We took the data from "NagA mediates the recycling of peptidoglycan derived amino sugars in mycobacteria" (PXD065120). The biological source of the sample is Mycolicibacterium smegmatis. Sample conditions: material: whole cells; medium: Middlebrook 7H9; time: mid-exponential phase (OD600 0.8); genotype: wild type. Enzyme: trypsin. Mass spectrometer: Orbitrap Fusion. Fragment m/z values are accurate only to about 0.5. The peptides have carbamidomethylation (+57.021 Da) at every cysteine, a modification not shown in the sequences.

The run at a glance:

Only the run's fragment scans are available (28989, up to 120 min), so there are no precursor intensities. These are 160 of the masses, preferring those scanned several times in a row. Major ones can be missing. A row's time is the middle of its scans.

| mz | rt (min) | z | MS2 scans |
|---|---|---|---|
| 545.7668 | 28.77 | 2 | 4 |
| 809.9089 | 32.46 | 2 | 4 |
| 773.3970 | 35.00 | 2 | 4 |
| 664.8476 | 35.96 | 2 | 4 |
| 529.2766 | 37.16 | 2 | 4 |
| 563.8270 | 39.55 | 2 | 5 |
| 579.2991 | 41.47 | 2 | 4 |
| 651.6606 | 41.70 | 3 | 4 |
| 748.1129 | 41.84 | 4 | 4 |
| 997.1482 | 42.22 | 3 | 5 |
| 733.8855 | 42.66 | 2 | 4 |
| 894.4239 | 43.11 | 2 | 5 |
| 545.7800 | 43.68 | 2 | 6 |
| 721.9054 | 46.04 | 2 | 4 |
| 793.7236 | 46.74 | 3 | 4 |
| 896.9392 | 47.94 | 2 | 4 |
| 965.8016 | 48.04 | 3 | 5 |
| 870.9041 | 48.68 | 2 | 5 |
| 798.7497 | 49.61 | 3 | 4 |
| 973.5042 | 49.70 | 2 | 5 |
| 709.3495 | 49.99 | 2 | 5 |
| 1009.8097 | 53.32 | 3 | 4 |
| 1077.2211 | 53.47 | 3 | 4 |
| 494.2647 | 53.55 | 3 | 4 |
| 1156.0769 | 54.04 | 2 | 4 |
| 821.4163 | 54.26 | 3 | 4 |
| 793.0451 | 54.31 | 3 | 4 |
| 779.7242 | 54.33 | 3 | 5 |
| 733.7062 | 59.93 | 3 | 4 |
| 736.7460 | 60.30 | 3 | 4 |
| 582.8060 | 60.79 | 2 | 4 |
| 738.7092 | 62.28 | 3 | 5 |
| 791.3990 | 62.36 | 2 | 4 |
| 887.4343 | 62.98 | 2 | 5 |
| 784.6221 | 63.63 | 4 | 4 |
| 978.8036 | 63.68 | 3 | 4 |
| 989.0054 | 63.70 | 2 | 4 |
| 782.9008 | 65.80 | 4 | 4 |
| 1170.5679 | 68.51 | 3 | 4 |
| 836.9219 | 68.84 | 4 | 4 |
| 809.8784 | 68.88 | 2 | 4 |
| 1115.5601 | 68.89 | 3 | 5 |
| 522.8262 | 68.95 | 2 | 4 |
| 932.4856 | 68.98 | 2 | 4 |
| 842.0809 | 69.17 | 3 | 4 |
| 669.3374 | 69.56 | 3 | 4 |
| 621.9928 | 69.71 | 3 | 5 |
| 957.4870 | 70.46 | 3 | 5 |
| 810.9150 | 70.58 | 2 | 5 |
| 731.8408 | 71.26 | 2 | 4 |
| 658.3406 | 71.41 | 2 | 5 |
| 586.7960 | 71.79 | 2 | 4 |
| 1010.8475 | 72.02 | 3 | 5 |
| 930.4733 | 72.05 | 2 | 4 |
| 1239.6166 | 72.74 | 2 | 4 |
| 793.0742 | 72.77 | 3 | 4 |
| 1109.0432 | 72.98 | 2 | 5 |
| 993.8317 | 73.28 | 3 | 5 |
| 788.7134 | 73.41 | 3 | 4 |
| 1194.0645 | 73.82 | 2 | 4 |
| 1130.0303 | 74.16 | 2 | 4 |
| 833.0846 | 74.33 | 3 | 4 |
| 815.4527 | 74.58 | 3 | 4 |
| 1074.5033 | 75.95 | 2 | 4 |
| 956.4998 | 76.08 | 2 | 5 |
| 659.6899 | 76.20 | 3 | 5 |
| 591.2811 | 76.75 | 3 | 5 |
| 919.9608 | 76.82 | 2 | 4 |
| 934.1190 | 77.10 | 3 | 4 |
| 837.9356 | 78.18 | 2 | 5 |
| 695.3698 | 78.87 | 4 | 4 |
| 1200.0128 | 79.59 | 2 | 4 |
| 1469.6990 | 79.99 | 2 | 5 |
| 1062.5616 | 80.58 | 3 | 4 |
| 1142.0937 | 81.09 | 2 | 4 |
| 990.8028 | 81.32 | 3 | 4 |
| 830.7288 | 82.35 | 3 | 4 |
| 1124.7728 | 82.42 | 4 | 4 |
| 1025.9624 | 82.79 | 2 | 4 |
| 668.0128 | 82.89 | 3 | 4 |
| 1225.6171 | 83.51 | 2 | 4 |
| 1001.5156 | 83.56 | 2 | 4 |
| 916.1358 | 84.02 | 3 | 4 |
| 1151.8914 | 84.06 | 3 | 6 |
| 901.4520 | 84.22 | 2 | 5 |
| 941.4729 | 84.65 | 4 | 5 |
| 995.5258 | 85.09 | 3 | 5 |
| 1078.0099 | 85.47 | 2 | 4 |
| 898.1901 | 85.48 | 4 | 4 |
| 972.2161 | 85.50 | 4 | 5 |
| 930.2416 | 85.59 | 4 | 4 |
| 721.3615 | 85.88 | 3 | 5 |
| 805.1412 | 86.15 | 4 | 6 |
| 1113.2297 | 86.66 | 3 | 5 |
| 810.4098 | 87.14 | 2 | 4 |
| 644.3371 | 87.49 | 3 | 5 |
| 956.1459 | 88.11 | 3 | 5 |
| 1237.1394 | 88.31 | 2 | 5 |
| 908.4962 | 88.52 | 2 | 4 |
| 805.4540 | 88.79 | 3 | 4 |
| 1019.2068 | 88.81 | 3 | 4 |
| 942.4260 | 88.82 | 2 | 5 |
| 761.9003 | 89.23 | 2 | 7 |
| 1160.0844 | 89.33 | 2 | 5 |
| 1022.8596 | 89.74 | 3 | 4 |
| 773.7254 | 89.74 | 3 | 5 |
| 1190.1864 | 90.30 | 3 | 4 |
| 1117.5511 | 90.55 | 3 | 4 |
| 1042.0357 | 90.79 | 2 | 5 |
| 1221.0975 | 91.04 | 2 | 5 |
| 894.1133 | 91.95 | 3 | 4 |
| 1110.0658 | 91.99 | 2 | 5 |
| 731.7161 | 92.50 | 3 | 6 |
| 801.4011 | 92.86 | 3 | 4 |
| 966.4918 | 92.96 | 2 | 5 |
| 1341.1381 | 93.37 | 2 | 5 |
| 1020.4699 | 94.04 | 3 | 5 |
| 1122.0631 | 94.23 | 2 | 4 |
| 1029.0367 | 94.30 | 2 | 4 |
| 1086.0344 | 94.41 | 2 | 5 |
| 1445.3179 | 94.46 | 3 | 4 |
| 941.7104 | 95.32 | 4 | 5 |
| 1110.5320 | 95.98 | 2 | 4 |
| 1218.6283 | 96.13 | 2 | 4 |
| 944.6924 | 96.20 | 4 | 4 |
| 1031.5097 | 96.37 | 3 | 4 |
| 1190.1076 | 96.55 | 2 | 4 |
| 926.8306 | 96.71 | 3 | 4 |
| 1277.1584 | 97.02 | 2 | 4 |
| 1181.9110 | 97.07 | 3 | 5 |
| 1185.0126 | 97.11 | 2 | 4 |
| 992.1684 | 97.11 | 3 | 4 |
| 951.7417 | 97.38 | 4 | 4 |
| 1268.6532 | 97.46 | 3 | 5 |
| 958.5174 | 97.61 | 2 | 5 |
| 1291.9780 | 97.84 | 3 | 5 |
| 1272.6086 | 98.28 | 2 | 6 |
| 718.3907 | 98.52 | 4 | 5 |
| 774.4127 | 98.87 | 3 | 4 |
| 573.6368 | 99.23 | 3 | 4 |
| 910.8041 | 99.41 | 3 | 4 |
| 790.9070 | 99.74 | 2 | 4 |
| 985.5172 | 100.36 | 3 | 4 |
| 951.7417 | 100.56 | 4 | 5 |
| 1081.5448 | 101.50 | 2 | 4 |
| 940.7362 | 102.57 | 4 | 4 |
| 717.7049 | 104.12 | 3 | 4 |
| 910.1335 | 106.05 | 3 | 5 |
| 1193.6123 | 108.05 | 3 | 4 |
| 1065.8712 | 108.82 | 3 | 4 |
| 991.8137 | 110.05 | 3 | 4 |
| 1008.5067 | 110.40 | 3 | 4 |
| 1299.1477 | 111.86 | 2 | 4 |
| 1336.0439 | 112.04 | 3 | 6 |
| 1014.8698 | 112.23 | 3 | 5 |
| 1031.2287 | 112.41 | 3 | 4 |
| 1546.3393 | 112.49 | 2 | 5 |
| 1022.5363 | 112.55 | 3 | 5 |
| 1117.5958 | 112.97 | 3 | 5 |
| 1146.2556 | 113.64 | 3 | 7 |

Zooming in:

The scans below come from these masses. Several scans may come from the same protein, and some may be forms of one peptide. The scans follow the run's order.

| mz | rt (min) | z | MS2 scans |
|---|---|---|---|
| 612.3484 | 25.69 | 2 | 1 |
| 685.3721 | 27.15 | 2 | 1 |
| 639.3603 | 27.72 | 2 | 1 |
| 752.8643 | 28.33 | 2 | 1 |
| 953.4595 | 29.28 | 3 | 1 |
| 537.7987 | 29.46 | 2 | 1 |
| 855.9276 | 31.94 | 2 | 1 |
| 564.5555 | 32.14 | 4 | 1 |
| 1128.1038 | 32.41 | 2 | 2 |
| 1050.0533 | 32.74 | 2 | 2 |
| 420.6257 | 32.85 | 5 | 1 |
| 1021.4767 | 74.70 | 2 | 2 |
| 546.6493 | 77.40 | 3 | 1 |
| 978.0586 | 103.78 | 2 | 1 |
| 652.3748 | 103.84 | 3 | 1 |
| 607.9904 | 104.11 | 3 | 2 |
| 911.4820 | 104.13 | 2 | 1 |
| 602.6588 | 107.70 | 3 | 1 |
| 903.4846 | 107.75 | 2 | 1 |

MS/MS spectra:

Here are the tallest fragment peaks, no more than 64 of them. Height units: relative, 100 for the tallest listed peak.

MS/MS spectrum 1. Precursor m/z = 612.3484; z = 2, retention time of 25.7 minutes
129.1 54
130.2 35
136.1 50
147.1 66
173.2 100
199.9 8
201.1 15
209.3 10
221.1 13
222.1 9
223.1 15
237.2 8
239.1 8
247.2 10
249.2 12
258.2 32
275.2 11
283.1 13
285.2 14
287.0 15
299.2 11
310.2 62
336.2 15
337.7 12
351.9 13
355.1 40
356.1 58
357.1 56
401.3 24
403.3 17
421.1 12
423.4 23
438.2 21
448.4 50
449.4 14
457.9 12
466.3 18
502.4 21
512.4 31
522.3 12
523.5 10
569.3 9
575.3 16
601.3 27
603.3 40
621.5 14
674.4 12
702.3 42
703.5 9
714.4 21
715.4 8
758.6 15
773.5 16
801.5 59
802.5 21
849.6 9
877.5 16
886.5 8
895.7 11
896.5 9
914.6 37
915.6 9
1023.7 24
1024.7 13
Candidate peptides:
1) SIGAHHVVLYK: high, 99%
Protein: FadD16 (MSMEI_3484, I7G345)
Explained peaks:
| m/z | ion |
|---|---|
| 129.1 | y1-H2O |
| 136.1 | imm Y |
| 147.1 | y1 |
| 173.2 | a2 |
| 201.1 | b2 |
| 258.2 | b3 |
| 310.2 | y2 |
| 351.9 | b7++ |
| 423.4 | y3 |
| 448.4 | y7++ |
| 457.9 | b9++ |
| 466.3 | b5 |
| 512.4 | y9++ |
| 522.3 | y4 |
| 621.5 | y5 |
| 674.4 | a7 |
| 702.3 | b7 |
| 703.5 | b7 M+1 |
| 758.6 | y6 |
| 773.5 | a8 |
| 801.5 | b8 |
| 802.5 | b8 M+1 |
| 895.7 | y7 |
| 914.6 | b9 |
| 915.6 | b9 M+1 |
| 1023.7 | y9 |
| 1024.7 | y9 M+1 |

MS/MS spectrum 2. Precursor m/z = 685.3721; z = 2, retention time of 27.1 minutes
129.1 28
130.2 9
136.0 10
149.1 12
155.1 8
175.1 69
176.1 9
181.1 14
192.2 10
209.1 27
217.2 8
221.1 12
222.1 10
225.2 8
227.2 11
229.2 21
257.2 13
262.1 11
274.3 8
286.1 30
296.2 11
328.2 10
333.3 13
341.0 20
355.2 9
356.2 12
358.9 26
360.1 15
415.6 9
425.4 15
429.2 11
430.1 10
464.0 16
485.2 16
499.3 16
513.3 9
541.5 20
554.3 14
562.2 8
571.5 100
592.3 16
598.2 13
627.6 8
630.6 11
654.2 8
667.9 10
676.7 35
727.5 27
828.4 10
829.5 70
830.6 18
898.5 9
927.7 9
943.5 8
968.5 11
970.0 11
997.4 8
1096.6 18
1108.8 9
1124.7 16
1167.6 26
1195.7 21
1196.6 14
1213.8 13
Candidate peptides:
1) VEGVRPGCAVAVR: high, 99%
Protein: Putative ligase MSMEG_5435/MSMEI_5285 (MSMEG_5435, A0R3D6)
Explained peaks:
| m/z | ion |
|---|---|
| 175.1 | y1 |
| 229.2 | b2 |
| 257.2 | y2-NH3 |
| 274.3 | y2 |
| 286.1 | b3 |
| 328.2 | y3-NH3 |
| 464.0 | b9++ |
| 513.3 | a5 or b10++ |
| 541.5 | b5 |
| 571.5 | y11++ |
| 676.7 | prec-H2O++ |
| 829.5 | y8 |
| 830.6 | y8 M+1 |
| 898.5 | a9 |
| 968.5 | y9-NH3 |
| 997.4 | a10 |
| 1096.6 | b11 |
| 1124.7 | y11-NH3 |
| 1167.6 | a12 |
| 1195.7 | b12 |
| 1196.6 | b12 M+1 |

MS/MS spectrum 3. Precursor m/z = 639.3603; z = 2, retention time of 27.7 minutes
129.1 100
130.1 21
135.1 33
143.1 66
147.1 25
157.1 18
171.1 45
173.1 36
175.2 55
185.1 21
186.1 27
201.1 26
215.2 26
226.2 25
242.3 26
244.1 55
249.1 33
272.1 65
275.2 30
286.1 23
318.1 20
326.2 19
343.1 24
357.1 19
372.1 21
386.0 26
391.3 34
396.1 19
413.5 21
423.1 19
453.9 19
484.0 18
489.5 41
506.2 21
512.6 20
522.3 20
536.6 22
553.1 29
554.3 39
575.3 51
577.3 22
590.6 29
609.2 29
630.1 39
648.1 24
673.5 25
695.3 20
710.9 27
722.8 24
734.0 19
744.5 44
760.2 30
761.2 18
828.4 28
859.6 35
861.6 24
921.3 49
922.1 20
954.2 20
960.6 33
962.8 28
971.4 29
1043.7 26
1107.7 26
Candidate peptides:
1) AVM[+15.9949]TDAALTIKK: high, 99%
Protein: Aldehyde dehydrogenase (NAD) family protein (MSMEG_5859, A0R4J8)
Explained peaks:
| m/z | ion |
|---|---|
| 129.1 | y1-H2O |
| 143.1 | a2 |
| 147.1 | y1 |
| 171.1 | b2 |
| 275.2 | y2 |
| 318.1 | b3 |
| 489.5 | y4 |
| 506.2 | a5 |
| 554.3 | y10++ |
| 577.3 | a6 |
| 630.1 | prec-H2O++ |
| 673.5 | y6 |
| 744.5 | y7 |
| 859.6 | y8 |
| 960.6 | y9 |
| 1107.7 | y10 |

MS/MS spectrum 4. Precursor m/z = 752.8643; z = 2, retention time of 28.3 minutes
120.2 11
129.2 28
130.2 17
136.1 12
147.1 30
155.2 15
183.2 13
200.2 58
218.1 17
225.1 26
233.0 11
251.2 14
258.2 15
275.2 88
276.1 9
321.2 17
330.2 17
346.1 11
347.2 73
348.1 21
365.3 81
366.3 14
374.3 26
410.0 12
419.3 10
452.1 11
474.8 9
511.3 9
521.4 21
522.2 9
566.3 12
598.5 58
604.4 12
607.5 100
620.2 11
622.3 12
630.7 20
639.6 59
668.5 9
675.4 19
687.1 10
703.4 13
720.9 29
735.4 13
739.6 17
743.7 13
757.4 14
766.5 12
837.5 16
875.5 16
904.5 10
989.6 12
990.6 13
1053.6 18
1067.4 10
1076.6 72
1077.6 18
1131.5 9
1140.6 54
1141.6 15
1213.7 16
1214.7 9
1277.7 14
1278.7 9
Candidate peptides:
1) NIHSNAEAM[+15.9949]FVGAK: high, 99%
Protein: Putative ligase MSMEG_5435/MSMEI_5285 (MSMEG_5435, A0R3D6)
Explained peaks:
| m/z | ion |
|---|---|
| 120.2 | imm F |
| 129.2 | y1-H2O |
| 147.1 | y1 |
| 200.2 | a2 |
| 218.1 | y2 |
| 258.2 | y3-NH3 |
| 275.2 | y3 |
| 347.2 | b3-H2O |
| 365.3 | b3 |
| 366.3 | b3 M+1 |
| 374.3 | y4 |
| 419.3 | b8++ |
| 452.1 | b4 |
| 521.4 | y5 |
| 522.2 | y5 M+1 |
| 566.3 | b5 |
| 639.6 | y12++ |
| 668.5 | y6 |
| 739.6 | y7 |
| 766.5 | b7 |
| 837.5 | b8 |
| 1053.6 | y10 |
| 1131.5 | b10 |
| 1140.6 | y11 |
| 1141.6 | y11 M+1 |
| 1277.7 | y12 |
| 1278.7 | y12 M+1 |

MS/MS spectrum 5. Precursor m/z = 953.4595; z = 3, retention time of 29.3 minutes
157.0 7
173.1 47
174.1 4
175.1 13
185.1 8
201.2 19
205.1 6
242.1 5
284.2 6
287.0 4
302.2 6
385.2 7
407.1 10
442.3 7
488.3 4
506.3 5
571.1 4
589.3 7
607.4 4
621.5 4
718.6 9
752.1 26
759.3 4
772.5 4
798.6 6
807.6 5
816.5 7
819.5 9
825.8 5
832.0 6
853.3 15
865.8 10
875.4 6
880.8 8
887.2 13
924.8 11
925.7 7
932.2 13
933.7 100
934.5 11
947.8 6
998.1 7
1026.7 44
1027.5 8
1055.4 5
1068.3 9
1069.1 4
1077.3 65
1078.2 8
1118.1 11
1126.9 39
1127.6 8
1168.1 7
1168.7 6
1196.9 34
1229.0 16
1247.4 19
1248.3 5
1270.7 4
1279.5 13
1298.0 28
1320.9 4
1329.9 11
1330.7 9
Candidate peptides:
1) TVTTGM[+15.9949]VTGEPHEPVRHTWGEVHER: fairly high, 90%
Protein: Putative ligase MSMEG_5435/MSMEI_5285 (MSMEG_5435, A0R3D6)
Explained peaks:
| m/z | ion |
|---|---|
| 157.0 | y1-H2O |
| 173.1 | a2 |
| 175.1 | y1 |
| 201.2 | b2 |
| 284.2 | b3-H2O |
| 302.2 | b3 |
| 385.2 | b4-H2O |
| 442.3 | b5-H2O |
| 589.3 | b6-H2O |
| 607.4 | b6 |
| 718.6 | y18+++ or b14-H2O++ |
| 752.1 | y12++ |
| 816.5 | y13++ |
| 819.5 | y21+++ |
| 853.3 | y22+++ |
| 887.2 | y23+++ |
| 924.8 | y15-H2O++ or y15-NH3++ |
| 933.7 | y15++ |
| 998.1 | y16++ |
| 1026.7 | y17++ |
| 1068.3 | y18-H2O++ or y18-NH3++ |
| 1077.3 | y18++ |
| 1126.9 | y19++ |
| 1229.0 | y21++ |
| 1279.5 | y22++ |
| 1329.9 | y23++ |

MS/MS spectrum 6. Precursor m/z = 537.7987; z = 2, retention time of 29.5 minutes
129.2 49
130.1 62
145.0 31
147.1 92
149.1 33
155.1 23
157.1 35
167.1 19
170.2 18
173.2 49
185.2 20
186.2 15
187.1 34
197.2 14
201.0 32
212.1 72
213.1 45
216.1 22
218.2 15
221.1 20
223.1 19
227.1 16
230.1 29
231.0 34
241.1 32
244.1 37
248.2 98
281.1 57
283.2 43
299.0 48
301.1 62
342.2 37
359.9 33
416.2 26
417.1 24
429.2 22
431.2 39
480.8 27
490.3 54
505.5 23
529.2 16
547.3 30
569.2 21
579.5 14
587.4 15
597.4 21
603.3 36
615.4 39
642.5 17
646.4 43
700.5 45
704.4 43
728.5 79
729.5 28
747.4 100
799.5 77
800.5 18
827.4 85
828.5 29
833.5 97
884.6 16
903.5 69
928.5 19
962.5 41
Candidate peptides:
1) RANSVSLVTQ: high, 99%
Protein: Putative ligase MSMEG_5435/MSMEI_5285 (MSMEG_5435, A0R3D6)
Explained peaks:
| m/z | ion |
|---|---|
| 129.2 | a1 |
| 147.1 | y1 |
| 230.1 | y2-H2O |
| 248.2 | y2 |
| 342.2 | b3 |
| 429.2 | b4 |
| 547.3 | y5 |
| 587.4 | a6 |
| 615.4 | b6 |
| 646.4 | y6 |
| 728.5 | b7 |
| 729.5 | b7 M+1 |
| 827.4 | b8 |
| 828.5 | b8 M+1 |
| 928.5 | b9 |

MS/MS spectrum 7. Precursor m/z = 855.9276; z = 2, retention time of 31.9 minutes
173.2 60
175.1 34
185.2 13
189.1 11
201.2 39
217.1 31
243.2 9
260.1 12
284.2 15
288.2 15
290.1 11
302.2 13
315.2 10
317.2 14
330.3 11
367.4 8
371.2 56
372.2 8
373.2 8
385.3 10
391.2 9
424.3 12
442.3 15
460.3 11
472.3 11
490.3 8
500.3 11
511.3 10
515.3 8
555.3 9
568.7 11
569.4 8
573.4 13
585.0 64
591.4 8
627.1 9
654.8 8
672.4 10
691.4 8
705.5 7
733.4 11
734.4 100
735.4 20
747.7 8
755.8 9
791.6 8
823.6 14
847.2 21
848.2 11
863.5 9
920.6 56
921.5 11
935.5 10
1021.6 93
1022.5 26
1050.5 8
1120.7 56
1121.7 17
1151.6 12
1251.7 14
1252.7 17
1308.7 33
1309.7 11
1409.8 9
Relative to scan 5, the neutral mass is about 1147.52 Da lighter. Recurring here: that scan's b2, b3 and y1. Moved by the same mass, divided by the ion's charge: scan 5's y21++ to 654.8 (y12++ here), y22++ to 705.5 (y13++ here).
Candidate peptides:
1) TVTTGMVTGEPHEPVR: high, 99%
Protein: Putative ligase MSMEG_5435/MSMEI_5285 (MSMEG_5435, A0R3D6)
Explained peaks:
| m/z | ion |
|---|---|
| 173.2 | a2 |
| 175.1 | y1 |
| 201.2 | b2 |
| 284.2 | b3-H2O |
| 302.2 | b3 |
| 371.2 | y3 |
| 372.2 | y3 M+1 |
| 385.3 | b4-H2O |
| 442.3 | b5-H2O |
| 460.3 | b5 |
| 500.3 | y4 |
| 511.3 | y9++ |
| 573.4 | b6-H2O |
| 591.4 | b6 |
| 654.8 | y12++ |
| 672.4 | b7-H2O |
| 705.5 | y13++ |
| 734.4 | y6 |
| 735.4 | y6 M+1 |
| 791.6 | b8 |
| 847.2 | prec-H2O++ |
| 863.5 | y7 |
| 920.6 | y8 |
| 921.5 | y8 M+1 |
| 1021.6 | y9 |
| 1022.5 | y9 M+1 |
| 1120.7 | y10 |
| 1121.7 | y10 M+1 |
| 1251.7 | y11 |
| 1308.7 | y12 |
| 1309.7 | y12 M+1 |
| 1409.8 | y13 |

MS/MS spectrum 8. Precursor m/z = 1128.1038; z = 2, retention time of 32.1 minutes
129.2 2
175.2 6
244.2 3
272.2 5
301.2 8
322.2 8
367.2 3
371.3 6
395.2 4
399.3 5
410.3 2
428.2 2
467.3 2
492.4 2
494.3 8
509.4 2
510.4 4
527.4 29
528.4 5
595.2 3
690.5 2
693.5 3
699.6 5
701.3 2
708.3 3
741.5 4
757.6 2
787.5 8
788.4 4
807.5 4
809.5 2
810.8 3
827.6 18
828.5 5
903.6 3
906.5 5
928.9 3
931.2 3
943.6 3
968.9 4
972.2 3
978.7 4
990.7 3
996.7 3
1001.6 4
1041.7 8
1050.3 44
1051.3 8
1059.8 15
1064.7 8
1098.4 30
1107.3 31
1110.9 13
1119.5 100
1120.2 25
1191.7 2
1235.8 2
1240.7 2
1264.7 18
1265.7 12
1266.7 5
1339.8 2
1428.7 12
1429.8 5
Candidate peptides:
1) RIEHQVAHEVVSEVDVRPR: high, 99%
Protein: Putative ligase MSMEG_5435/MSMEI_5285 (MSMEG_5435, A0R3D6)
Explained peaks:
| m/z | ion |
|---|---|
| 129.2 | a1 |
| 175.2 | y1 |
| 272.2 | y2 |
| 371.3 | a3 |
| 399.3 | b3 |
| 410.3 | y3-H2O |
| 428.2 | y3 |
| 509.4 | y4-H2O |
| 510.4 | y4-NH3 |
| 527.4 | y4 |
| 528.4 | y4 M+1 |
| 741.5 | y6 |
| 943.6 | a8 |
| 1050.3 | y18++ |
| 1119.5 | prec-H2O++ |

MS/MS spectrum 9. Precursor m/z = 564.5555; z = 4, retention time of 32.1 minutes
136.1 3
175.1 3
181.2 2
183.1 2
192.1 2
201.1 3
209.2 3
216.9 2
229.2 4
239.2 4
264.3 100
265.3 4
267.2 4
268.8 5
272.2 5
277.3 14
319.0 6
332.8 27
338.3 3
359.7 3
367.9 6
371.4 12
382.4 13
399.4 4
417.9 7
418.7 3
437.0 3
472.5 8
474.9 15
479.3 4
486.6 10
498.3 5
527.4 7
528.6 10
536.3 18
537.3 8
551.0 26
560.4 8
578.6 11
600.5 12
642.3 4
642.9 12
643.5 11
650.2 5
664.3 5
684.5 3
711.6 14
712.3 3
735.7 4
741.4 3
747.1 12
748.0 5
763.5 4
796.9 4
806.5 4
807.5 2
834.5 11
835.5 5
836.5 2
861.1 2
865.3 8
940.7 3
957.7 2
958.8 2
Same neutral mass as scan 8, in a different charge state and at about the same time. The peaks in common include that scan's b3, y1, y2, y4 and y6.
Candidate peptides:
1) RIEHQVAHEVVSEVDVRPR: high, 99%
Protein: Putative ligase MSMEG_5435/MSMEI_5285 (MSMEG_5435, A0R3D6)
Explained peaks:
| m/z | ion |
|---|---|
| 175.1 | y1 |
| 264.3 | y4++ |
| 272.2 | y2 |
| 332.8 | b5++ |
| 371.4 | a3 or y6++ |
| 382.4 | b6++ |
| 399.4 | b3 |
| 474.9 | y12+++ |
| 486.6 | b8++ |
| 527.4 | y4 |
| 528.6 | y9++ |
| 536.3 | b4 |
| 537.3 | b4 M+1 |
| 551.0 | b9++ |
| 578.6 | y10++ |
| 600.5 | b10++ |
| 642.3 | y5 |
| 642.9 | y11++ |
| 664.3 | b5 |
| 711.6 | y12++ |
| 741.4 | y6 |
| 747.1 | y13++ |
| 763.5 | b6 |
| 834.5 | b7 |
| 835.5 | b7 M+1 |
| 865.3 | b15++ |
| 957.7 | y8 |

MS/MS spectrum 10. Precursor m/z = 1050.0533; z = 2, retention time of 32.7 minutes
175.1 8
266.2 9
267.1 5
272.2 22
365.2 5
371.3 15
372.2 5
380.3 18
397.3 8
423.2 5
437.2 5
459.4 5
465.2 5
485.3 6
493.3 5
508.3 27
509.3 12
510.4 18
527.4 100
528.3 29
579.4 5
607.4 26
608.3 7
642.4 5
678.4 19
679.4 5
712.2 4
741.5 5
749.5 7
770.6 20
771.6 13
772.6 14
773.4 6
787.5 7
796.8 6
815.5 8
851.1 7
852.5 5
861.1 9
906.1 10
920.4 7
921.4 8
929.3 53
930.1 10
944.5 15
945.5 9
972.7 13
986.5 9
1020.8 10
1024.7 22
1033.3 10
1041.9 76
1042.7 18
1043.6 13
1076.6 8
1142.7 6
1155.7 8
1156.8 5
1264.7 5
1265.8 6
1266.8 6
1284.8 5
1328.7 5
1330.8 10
Relative to scan 9, the neutral mass is about 156.10 Da lighter. Recurring here: scan 9's y1, y2, y4, y5 and y6. Shifted by that mass: that scan's b4 to 380.3 (b3 here), b5 to 508.3 (b4 here), b6 to 607.4 (b5 here), b7 to 678.4 (b6 here).
Candidate peptides:
1) IEHQVAHEVVSEVDVRPR: high, 99%
Protein: Putative ligase MSMEG_5435/MSMEI_5285 (MSMEG_5435, A0R3D6)
Explained peaks:
| m/z | ion |
|---|---|
| 175.1 | y1 |
| 272.2 | y2 |
| 380.3 | b3 |
| 508.3 | b4 |
| 509.3 | b4 M+1 |
| 510.4 | y4-NH3 |
| 527.4 | y4 |
| 528.3 | y4 M+1 |
| 579.4 | a5 |
| 607.4 | b5 |
| 608.3 | b5 M+1 |
| 642.4 | y5 |
| 678.4 | b6 |
| 679.4 | b6 M+1 |
| 741.5 | y6 |
| 815.5 | b7 |
| 852.5 | y7-H2O |
| 929.3 | y16++ |
| 944.5 | b8 |
| 945.5 | b8 M+1 |
| 1142.7 | b10 |
| 1155.7 | y10 |
| 1156.8 | y10 M+1 |
| 1284.8 | y11 |

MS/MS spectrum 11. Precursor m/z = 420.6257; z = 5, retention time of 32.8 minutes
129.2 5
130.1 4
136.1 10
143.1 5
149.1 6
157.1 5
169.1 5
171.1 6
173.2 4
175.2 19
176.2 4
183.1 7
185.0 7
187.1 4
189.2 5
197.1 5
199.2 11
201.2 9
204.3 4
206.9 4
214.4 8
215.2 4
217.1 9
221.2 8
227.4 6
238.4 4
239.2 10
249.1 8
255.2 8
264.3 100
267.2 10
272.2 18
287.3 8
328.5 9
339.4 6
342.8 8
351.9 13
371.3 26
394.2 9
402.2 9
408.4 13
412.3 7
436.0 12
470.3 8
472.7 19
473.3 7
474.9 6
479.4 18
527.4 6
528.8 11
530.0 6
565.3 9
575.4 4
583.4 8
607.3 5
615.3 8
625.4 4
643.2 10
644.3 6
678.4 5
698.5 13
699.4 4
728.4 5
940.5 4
Same neutral mass as scan 10, in a different charge state and at about the same time. Shared peaks include that scan's b5, b6, y1, y2 and y4.
Candidate peptides:
1) IEHQVAHEVVSEVDVRPR: high, 99%
Protein: Putative ligase MSMEG_5435/MSMEI_5285 (MSMEG_5435, A0R3D6)
Explained peaks:
| m/z | ion |
|---|---|
| 157.1 | y1-H2O |
| 175.2 | y1 |
| 264.3 | y4++ |
| 272.2 | y2 |
| 371.3 | y6++ |
| 408.4 | b7++ |
| 436.0 | y7++ |
| 472.7 | b8++ |
| 479.4 | y8++ |
| 527.4 | y4 |
| 528.8 | y9++ |
| 607.3 | b5 |
| 615.3 | b11++ |
| 625.4 | y5-NH3 |
| 643.2 | y11++ |
| 678.4 | b6 |

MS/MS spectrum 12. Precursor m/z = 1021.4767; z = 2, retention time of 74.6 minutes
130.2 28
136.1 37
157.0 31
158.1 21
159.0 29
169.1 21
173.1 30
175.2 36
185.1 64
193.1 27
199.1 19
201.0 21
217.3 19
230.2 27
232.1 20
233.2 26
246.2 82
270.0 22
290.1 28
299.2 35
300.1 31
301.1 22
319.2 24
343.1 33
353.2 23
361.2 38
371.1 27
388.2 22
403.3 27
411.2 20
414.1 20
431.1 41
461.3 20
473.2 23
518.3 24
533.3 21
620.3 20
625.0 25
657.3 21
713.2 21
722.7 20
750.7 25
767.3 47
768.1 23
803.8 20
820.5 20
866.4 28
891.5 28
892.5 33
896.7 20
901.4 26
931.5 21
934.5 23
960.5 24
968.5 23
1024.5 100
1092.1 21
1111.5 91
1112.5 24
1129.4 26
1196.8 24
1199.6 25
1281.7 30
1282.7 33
Candidate peptides:
1) IANDSPYGLSGTVFSGDDAR: high, 99%
Protein: Aldehyde dehydrogenase (NAD) family protein (MSMEG_5859, A0R4J8)
Explained peaks:
| m/z | ion |
|---|---|
| 136.1 | imm Y |
| 157.0 | a2 or y1-H2O |
| 175.2 | y1 |
| 185.1 | b2 |
| 246.2 | y2 |
| 299.2 | b3 |
| 361.2 | y3 |
| 414.1 | b4 |
| 473.2 | a5 |
| 533.3 | y5 |
| 620.3 | y6 |
| 767.3 | y7 |
| 866.4 | y8 |
| 931.5 | b9 |
| 1024.5 | y10 |
| 1111.5 | y11 |
| 1112.5 | y11 M+1 |
| 1281.7 | y13 |

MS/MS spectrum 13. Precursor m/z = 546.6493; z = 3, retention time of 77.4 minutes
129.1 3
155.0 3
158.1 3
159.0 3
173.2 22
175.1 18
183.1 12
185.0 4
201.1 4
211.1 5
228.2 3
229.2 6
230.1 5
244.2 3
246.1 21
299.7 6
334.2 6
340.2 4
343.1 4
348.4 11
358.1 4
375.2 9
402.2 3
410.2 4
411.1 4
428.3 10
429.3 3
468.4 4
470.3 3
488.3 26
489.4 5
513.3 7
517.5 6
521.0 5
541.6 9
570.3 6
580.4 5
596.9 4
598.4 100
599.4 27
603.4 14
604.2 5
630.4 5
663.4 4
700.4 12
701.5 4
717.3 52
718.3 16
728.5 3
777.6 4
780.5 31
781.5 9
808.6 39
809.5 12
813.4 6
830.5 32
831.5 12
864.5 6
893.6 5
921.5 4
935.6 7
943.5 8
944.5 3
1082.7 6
Candidate peptides:
1) RLASLGPLLNDLEAR: high, 99%
Protein: Putative ligase MSMEG_5435/MSMEI_5285 (MSMEG_5435, A0R3D6)
Explained peaks:
| m/z | ion |
|---|---|
| 129.1 | a1 |
| 158.1 | y1-NH3 |
| 175.1 | y1 |
| 228.2 | y2-H2O |
| 229.2 | y2-NH3 |
| 246.1 | y2 |
| 299.7 | b6++ |
| 348.4 | b7++ |
| 375.2 | y3 |
| 428.3 | b4 |
| 429.3 | b4 M+1 |
| 470.3 | y4-H2O |
| 488.3 | y4 |
| 489.4 | y4 M+1 |
| 521.0 | y9++ |
| 580.4 | b6-H2O |
| 598.4 | b6 |
| 599.4 | b6 M+1 |
| 603.4 | y5 |
| 604.2 | y5 M+1 |
| 700.4 | y6-NH3 |
| 701.5 | y6-NH3 M+1 |
| 717.3 | y6 |
| 718.3 | y6 M+1 |
| 808.6 | b8 |
| 809.5 | b8 M+1 |
| 830.5 | y7 |
| 831.5 | y7 M+1 |
| 921.5 | b9 |
| 943.5 | y8 |
| 944.5 | y8 M+1 |

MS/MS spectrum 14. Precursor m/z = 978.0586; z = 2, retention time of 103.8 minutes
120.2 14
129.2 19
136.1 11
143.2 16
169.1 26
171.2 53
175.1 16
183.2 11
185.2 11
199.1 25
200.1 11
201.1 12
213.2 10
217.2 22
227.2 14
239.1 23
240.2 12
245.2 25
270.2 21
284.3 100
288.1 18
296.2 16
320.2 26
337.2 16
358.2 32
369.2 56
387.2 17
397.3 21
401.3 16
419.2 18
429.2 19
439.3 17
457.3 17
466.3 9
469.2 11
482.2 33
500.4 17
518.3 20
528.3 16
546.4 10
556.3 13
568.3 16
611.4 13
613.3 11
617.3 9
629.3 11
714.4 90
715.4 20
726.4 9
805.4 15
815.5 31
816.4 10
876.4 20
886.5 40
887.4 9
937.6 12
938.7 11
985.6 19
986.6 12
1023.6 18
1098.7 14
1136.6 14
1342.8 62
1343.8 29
Candidate peptides:
1) AVIISEPFLVATPVLEEK: high, 99%
Protein: Putative ligase MSMEG_5435/MSMEI_5285 (MSMEG_5435, A0R3D6)
Explained peaks:
| m/z | ion |
|---|---|
| 120.2 | imm F |
| 143.2 | a2 |
| 171.2 | b2 |
| 284.3 | b3 |
| 387.2 | y3-H2O |
| 397.3 | b4 |
| 466.3 | b5-H2O |
| 518.3 | y4 |
| 613.3 | b6 |
| 617.3 | y5 |
| 714.4 | y6 |
| 715.4 | y6 M+1 |
| 815.5 | y7 |
| 816.4 | y7 M+1 |
| 886.5 | y8 |
| 887.4 | y8 M+1 |
| 985.6 | y9 |
| 986.6 | y9 M+1 |
| 1098.7 | y10 |
| 1342.8 | y12 |
| 1343.8 | y12 M+1 |

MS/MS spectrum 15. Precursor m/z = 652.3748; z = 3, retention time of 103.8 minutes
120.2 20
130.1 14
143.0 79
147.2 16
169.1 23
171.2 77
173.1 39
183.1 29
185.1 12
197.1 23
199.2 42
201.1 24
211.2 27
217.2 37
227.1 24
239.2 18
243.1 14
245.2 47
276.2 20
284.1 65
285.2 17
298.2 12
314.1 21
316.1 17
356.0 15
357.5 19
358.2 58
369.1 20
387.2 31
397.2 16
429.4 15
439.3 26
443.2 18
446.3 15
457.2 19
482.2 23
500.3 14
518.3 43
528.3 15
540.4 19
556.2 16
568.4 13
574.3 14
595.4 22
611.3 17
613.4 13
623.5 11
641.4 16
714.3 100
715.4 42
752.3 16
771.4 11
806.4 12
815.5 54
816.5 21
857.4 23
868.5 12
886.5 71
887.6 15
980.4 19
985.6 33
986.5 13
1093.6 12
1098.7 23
The same neutral mass as scan 14, in a different charge state and at about the same time. The peaks in common include that scan's b4, b6, y4, y6, y7, y8, y9 and y10.
Candidate peptides:
1) AVIISEPFLVATPVLEEK: high, 99%
Protein: Putative ligase MSMEG_5435/MSMEI_5285 (MSMEG_5435, A0R3D6)
Explained peaks:
| m/z | ion |
|---|---|
| 120.2 | imm F |
| 130.1 | y1-NH3 |
| 143.0 | a2 |
| 147.2 | y1 |
| 171.2 | b2 |
| 199.2 | b4++ |
| 276.2 | y2 |
| 284.1 | b3 |
| 387.2 | y3-H2O |
| 397.2 | b4 |
| 500.3 | y4-H2O |
| 518.3 | y4 |
| 595.4 | b6-H2O |
| 613.4 | b6 |
| 623.5 | y11++ |
| 714.3 | y6 |
| 715.4 | y6 M+1 |
| 815.5 | y7 |
| 816.5 | y7 M+1 |
| 857.4 | b8 |
| 868.5 | y8-H2O |
| 886.5 | y8 |
| 887.6 | y8 M+1 |
| 985.6 | y9 |
| 986.5 | y9 M+1 |
| 1098.7 | y10 |

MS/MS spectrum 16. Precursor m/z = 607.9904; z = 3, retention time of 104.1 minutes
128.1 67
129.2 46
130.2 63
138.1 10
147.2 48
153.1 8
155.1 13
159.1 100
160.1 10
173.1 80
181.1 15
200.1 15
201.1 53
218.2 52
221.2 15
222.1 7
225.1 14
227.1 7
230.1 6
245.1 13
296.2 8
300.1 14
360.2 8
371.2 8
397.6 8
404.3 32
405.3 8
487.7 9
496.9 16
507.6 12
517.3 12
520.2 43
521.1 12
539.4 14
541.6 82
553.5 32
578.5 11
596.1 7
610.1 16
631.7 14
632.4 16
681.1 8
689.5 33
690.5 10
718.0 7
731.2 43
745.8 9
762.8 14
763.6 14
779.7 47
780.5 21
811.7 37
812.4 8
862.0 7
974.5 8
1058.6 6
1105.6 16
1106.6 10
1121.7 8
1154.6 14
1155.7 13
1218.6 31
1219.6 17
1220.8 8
Candidate peptides:
1) VTPM[+15.9949]DFLRDTLLWAK: high, 99%
Protein: Putative ligase MSMEG_5435/MSMEI_5285 (MSMEG_5435, A0R3D6)
Explained peaks:
| m/z | ion |
|---|---|
| 130.2 | y1-NH3 |
| 147.2 | y1 |
| 159.1 | imm W |
| 173.1 | a2 |
| 200.1 | y2-H2O |
| 201.1 | b2 |
| 218.2 | y2 |
| 404.3 | y3 |
| 405.3 | y3 M+1 |
| 517.3 | y4 |
| 541.6 | y13+++ |
| 689.5 | y11++ |
| 762.8 | y12++ |
| 811.7 | y13++ |
| 862.0 | y14++ |

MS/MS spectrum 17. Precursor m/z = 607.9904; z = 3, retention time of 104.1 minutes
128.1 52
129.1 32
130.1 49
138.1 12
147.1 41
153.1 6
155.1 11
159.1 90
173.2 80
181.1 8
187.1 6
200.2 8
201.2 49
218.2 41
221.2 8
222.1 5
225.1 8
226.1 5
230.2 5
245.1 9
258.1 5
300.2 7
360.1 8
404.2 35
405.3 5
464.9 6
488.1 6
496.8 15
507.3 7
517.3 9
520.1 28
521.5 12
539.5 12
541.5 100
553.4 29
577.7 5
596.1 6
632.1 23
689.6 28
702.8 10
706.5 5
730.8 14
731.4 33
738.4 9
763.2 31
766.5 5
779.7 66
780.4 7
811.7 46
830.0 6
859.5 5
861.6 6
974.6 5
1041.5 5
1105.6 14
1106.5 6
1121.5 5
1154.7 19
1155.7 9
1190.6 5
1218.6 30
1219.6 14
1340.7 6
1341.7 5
Same precursor as scan 16 and at about the same time. The peaks in common include that scan's y1, y2, y3, y4, y11++, y12++, y13++ and y13+++.
Candidate peptides:
1) VTPM[+15.9949]DFLRDTLLWAK: high, 99%
Protein: Putative ligase MSMEG_5435/MSMEI_5285 (MSMEG_5435, A0R3D6)
Explained peaks:
| m/z | ion |
|---|---|
| 130.1 | y1-NH3 |
| 147.1 | y1 |
| 159.1 | imm W |
| 173.2 | a2 |
| 200.2 | y2-H2O |
| 201.2 | b2 |
| 218.2 | y2 |
| 404.2 | y3 |
| 405.3 | y3 M+1 |
| 517.3 | y4 |
| 541.5 | y13+++ |
| 632.1 | y10++ |
| 689.6 | y11++ |
| 731.4 | y6 |
| 763.2 | y12++ |
| 811.7 | y13++ |

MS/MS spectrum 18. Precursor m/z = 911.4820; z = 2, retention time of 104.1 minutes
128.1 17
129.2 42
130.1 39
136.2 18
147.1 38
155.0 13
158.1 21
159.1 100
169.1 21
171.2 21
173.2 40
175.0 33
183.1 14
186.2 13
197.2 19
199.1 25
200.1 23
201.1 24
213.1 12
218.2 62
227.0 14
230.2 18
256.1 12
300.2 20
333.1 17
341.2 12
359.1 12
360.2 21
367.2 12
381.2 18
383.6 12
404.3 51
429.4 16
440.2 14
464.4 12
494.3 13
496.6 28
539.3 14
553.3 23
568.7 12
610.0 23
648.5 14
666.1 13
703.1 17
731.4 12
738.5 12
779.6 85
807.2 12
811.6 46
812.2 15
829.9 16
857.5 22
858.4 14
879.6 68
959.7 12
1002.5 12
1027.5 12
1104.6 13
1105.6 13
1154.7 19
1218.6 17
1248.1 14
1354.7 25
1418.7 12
The same neutral mass as scan 16, in a different charge state and at about the same time. The peaks in common include scan 16's b2, y1, y2, y3 and y13++.
Candidate peptides:
1) VTPM[+15.9949]DFLRDTLLWAK: fairly high, 90%
Protein: Putative ligase MSMEG_5435/MSMEI_5285 (MSMEG_5435, A0R3D6)
Explained peaks:
| m/z | ion |
|---|---|
| 129.2 | y1-H2O |
| 147.1 | y1 |
| 159.1 | imm W |
| 173.2 | a2 |
| 183.1 | b2-H2O |
| 201.1 | b2 |
| 218.2 | y2 |
| 404.3 | y3 |
| 731.4 | y6 |
| 811.6 | y13++ |
| 1002.5 | y8 |
| 1418.7 | b12 |

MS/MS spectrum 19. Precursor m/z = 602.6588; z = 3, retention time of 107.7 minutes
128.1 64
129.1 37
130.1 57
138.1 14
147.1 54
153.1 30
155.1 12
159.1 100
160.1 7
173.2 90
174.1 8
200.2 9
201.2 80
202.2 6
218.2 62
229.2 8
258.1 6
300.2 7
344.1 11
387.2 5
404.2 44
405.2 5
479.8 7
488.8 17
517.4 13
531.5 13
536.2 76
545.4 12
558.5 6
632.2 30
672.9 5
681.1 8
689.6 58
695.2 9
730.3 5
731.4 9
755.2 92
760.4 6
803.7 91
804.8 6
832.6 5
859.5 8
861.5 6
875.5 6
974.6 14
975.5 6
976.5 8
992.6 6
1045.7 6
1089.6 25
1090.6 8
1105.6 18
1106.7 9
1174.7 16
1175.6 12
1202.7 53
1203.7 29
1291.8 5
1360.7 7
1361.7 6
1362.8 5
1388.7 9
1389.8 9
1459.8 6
Against scan 16, this peptide measures about 15.99 Da lighter. The peaks in common include scan 16's b2, y1, y2, y3, y4 and y11++. Shifted by that mass, divided by the ion's charge: scan 16's y12++ to 755.2, y13++ to 803.7, y13+++ to 536.2.
Candidate peptides:
1) VTPMDFLRDTLLWAK: high, 99%
Protein: Putative ligase MSMEG_5435/MSMEI_5285 (MSMEG_5435, A0R3D6)
Explained peaks:
| m/z | ion |
|---|---|
| 130.1 | y1-NH3 |
| 147.1 | y1 |
| 159.1 | imm W |
| 173.2 | a2 |
| 200.2 | y2-H2O |
| 201.2 | b2 |
| 218.2 | y2 |
| 387.2 | y3-NH3 |
| 404.2 | y3 |
| 405.2 | y3 M+1 |
| 517.4 | y4 |
| 536.2 | y13+++ |
| 558.5 | y9++ |
| 632.2 | y10++ |
| 689.6 | y11++ |
| 731.4 | y6 |
| 755.2 | y12++ |
| 803.7 | y13++ |
| 1360.7 | y11-NH3 |
| 1361.7 | y11-NH3 M+1 |

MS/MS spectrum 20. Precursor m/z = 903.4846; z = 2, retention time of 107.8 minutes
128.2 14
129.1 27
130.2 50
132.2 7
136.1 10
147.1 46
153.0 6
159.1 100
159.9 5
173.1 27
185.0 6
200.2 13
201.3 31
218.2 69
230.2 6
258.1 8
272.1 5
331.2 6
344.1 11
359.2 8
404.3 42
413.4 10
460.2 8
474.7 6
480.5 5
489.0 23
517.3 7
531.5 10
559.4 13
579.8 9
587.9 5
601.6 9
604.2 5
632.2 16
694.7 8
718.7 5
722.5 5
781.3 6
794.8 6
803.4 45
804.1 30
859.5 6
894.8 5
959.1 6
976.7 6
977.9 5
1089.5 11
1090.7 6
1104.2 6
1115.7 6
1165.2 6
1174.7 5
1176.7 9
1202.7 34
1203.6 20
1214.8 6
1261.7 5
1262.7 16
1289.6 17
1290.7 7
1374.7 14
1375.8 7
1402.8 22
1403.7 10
The same neutral mass as scan 19, in a different charge state and at about the same time. Shared peaks include that scan's b2, y1, y2, y3, y4, y10++ and y13++.
Candidate peptides:
1) VTPMDFLRDTLLWAK: high, 99%
Protein: Putative ligase MSMEG_5435/MSMEI_5285 (MSMEG_5435, A0R3D6)
Explained peaks:
| m/z | ion |
|---|---|
| 129.1 | y1-H2O |
| 147.1 | y1 |
| 159.1 | imm W |
| 173.1 | a2 |
| 200.2 | y2-H2O |
| 201.3 | b2 |
| 218.2 | y2 |
| 404.3 | y3 |
| 517.3 | y4 |
| 579.8 | b10-H2O++ |
| 632.2 | y10++ |
| 803.4 | y13++ |
| 1115.7 | y9 |
| 1176.7 | b10 |
| 1261.7 | a11 |
| 1262.7 | y10 |
| 1289.6 | b11 |
| 1290.7 | b11 M+1 |
| 1374.7 | a12 |
| 1402.8 | b12 |
| 1403.7 | b12 M+1 |

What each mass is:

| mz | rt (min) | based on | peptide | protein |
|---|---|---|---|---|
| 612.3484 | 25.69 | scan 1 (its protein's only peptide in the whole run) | SIGAHHVVLYK | FadD16 (I7G345) (rests on one peptide) |
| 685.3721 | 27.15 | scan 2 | VEGVRPGCAVAVR | MSMEG_5435 |
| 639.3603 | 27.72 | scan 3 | AVM[+15.9949]TDAALTIKK | Aldehyde dehydrogenase (NAD) family protein (A0R4J8) |
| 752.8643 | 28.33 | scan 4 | NIHSNAEAM[+15.9949]FVGAK | MSMEG_5435 |
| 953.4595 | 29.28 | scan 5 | TVTTGM[+15.9949]VTGEPHEPVRHTWGEVHER | MSMEG_5435 |
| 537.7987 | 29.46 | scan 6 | RANSVSLVTQ | MSMEG_5435 |
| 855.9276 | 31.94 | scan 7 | TVTTGMVTGEPHEPVR | MSMEG_5435 |
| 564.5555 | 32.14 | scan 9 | RIEHQVAHEVVSEVDVRPR | MSMEG_5435 |
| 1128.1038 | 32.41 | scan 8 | RIEHQVAHEVVSEVDVRPR | MSMEG_5435 |
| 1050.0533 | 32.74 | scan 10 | IEHQVAHEVVSEVDVRPR | MSMEG_5435 |
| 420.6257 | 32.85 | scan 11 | IEHQVAHEVVSEVDVRPR | MSMEG_5435 |
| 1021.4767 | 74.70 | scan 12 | IANDSPYGLSGTVFSGDDAR | Aldehyde dehydrogenase (NAD) family protein (A0R4J8) |
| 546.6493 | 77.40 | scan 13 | RLASLGPLLNDLEAR | MSMEG_5435 |
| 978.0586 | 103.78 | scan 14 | AVIISEPFLVATPVLEEK | MSMEG_5435 |
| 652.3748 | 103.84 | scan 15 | AVIISEPFLVATPVLEEK | MSMEG_5435 |
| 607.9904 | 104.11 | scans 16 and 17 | VTPM[+15.9949]DFLRDTLLWAK | MSMEG_5435 |
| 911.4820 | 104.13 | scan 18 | VTPM[+15.9949]DFLRDTLLWAK | MSMEG_5435 |
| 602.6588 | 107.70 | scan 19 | VTPMDFLRDTLLWAK | MSMEG_5435 |
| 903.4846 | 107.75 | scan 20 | VTPMDFLRDTLLWAK | MSMEG_5435 |

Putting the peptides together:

- Scans 2, 4, 5, 6, 7, 8, 9, 10, 11, 13, 14, 15, 16, 17, 18, 19 and 20: 10 peptides of Putative ligase MSMEG_5435/MSMEI_5285 (MSMEG_5435, A0R3D6). These scans cover residues 14-38, 111-128, 176-189, 226-240, 358-372, 459-471, 498-516 and 536-545 of its 545 residues.
- Scans 3 and 12: 2 peptides of Aldehyde dehydrogenase (NAD) family protein (MSMEG_5859, A0R4J8). These scans cover residues 244-255 and 412-431 of its 489 residues.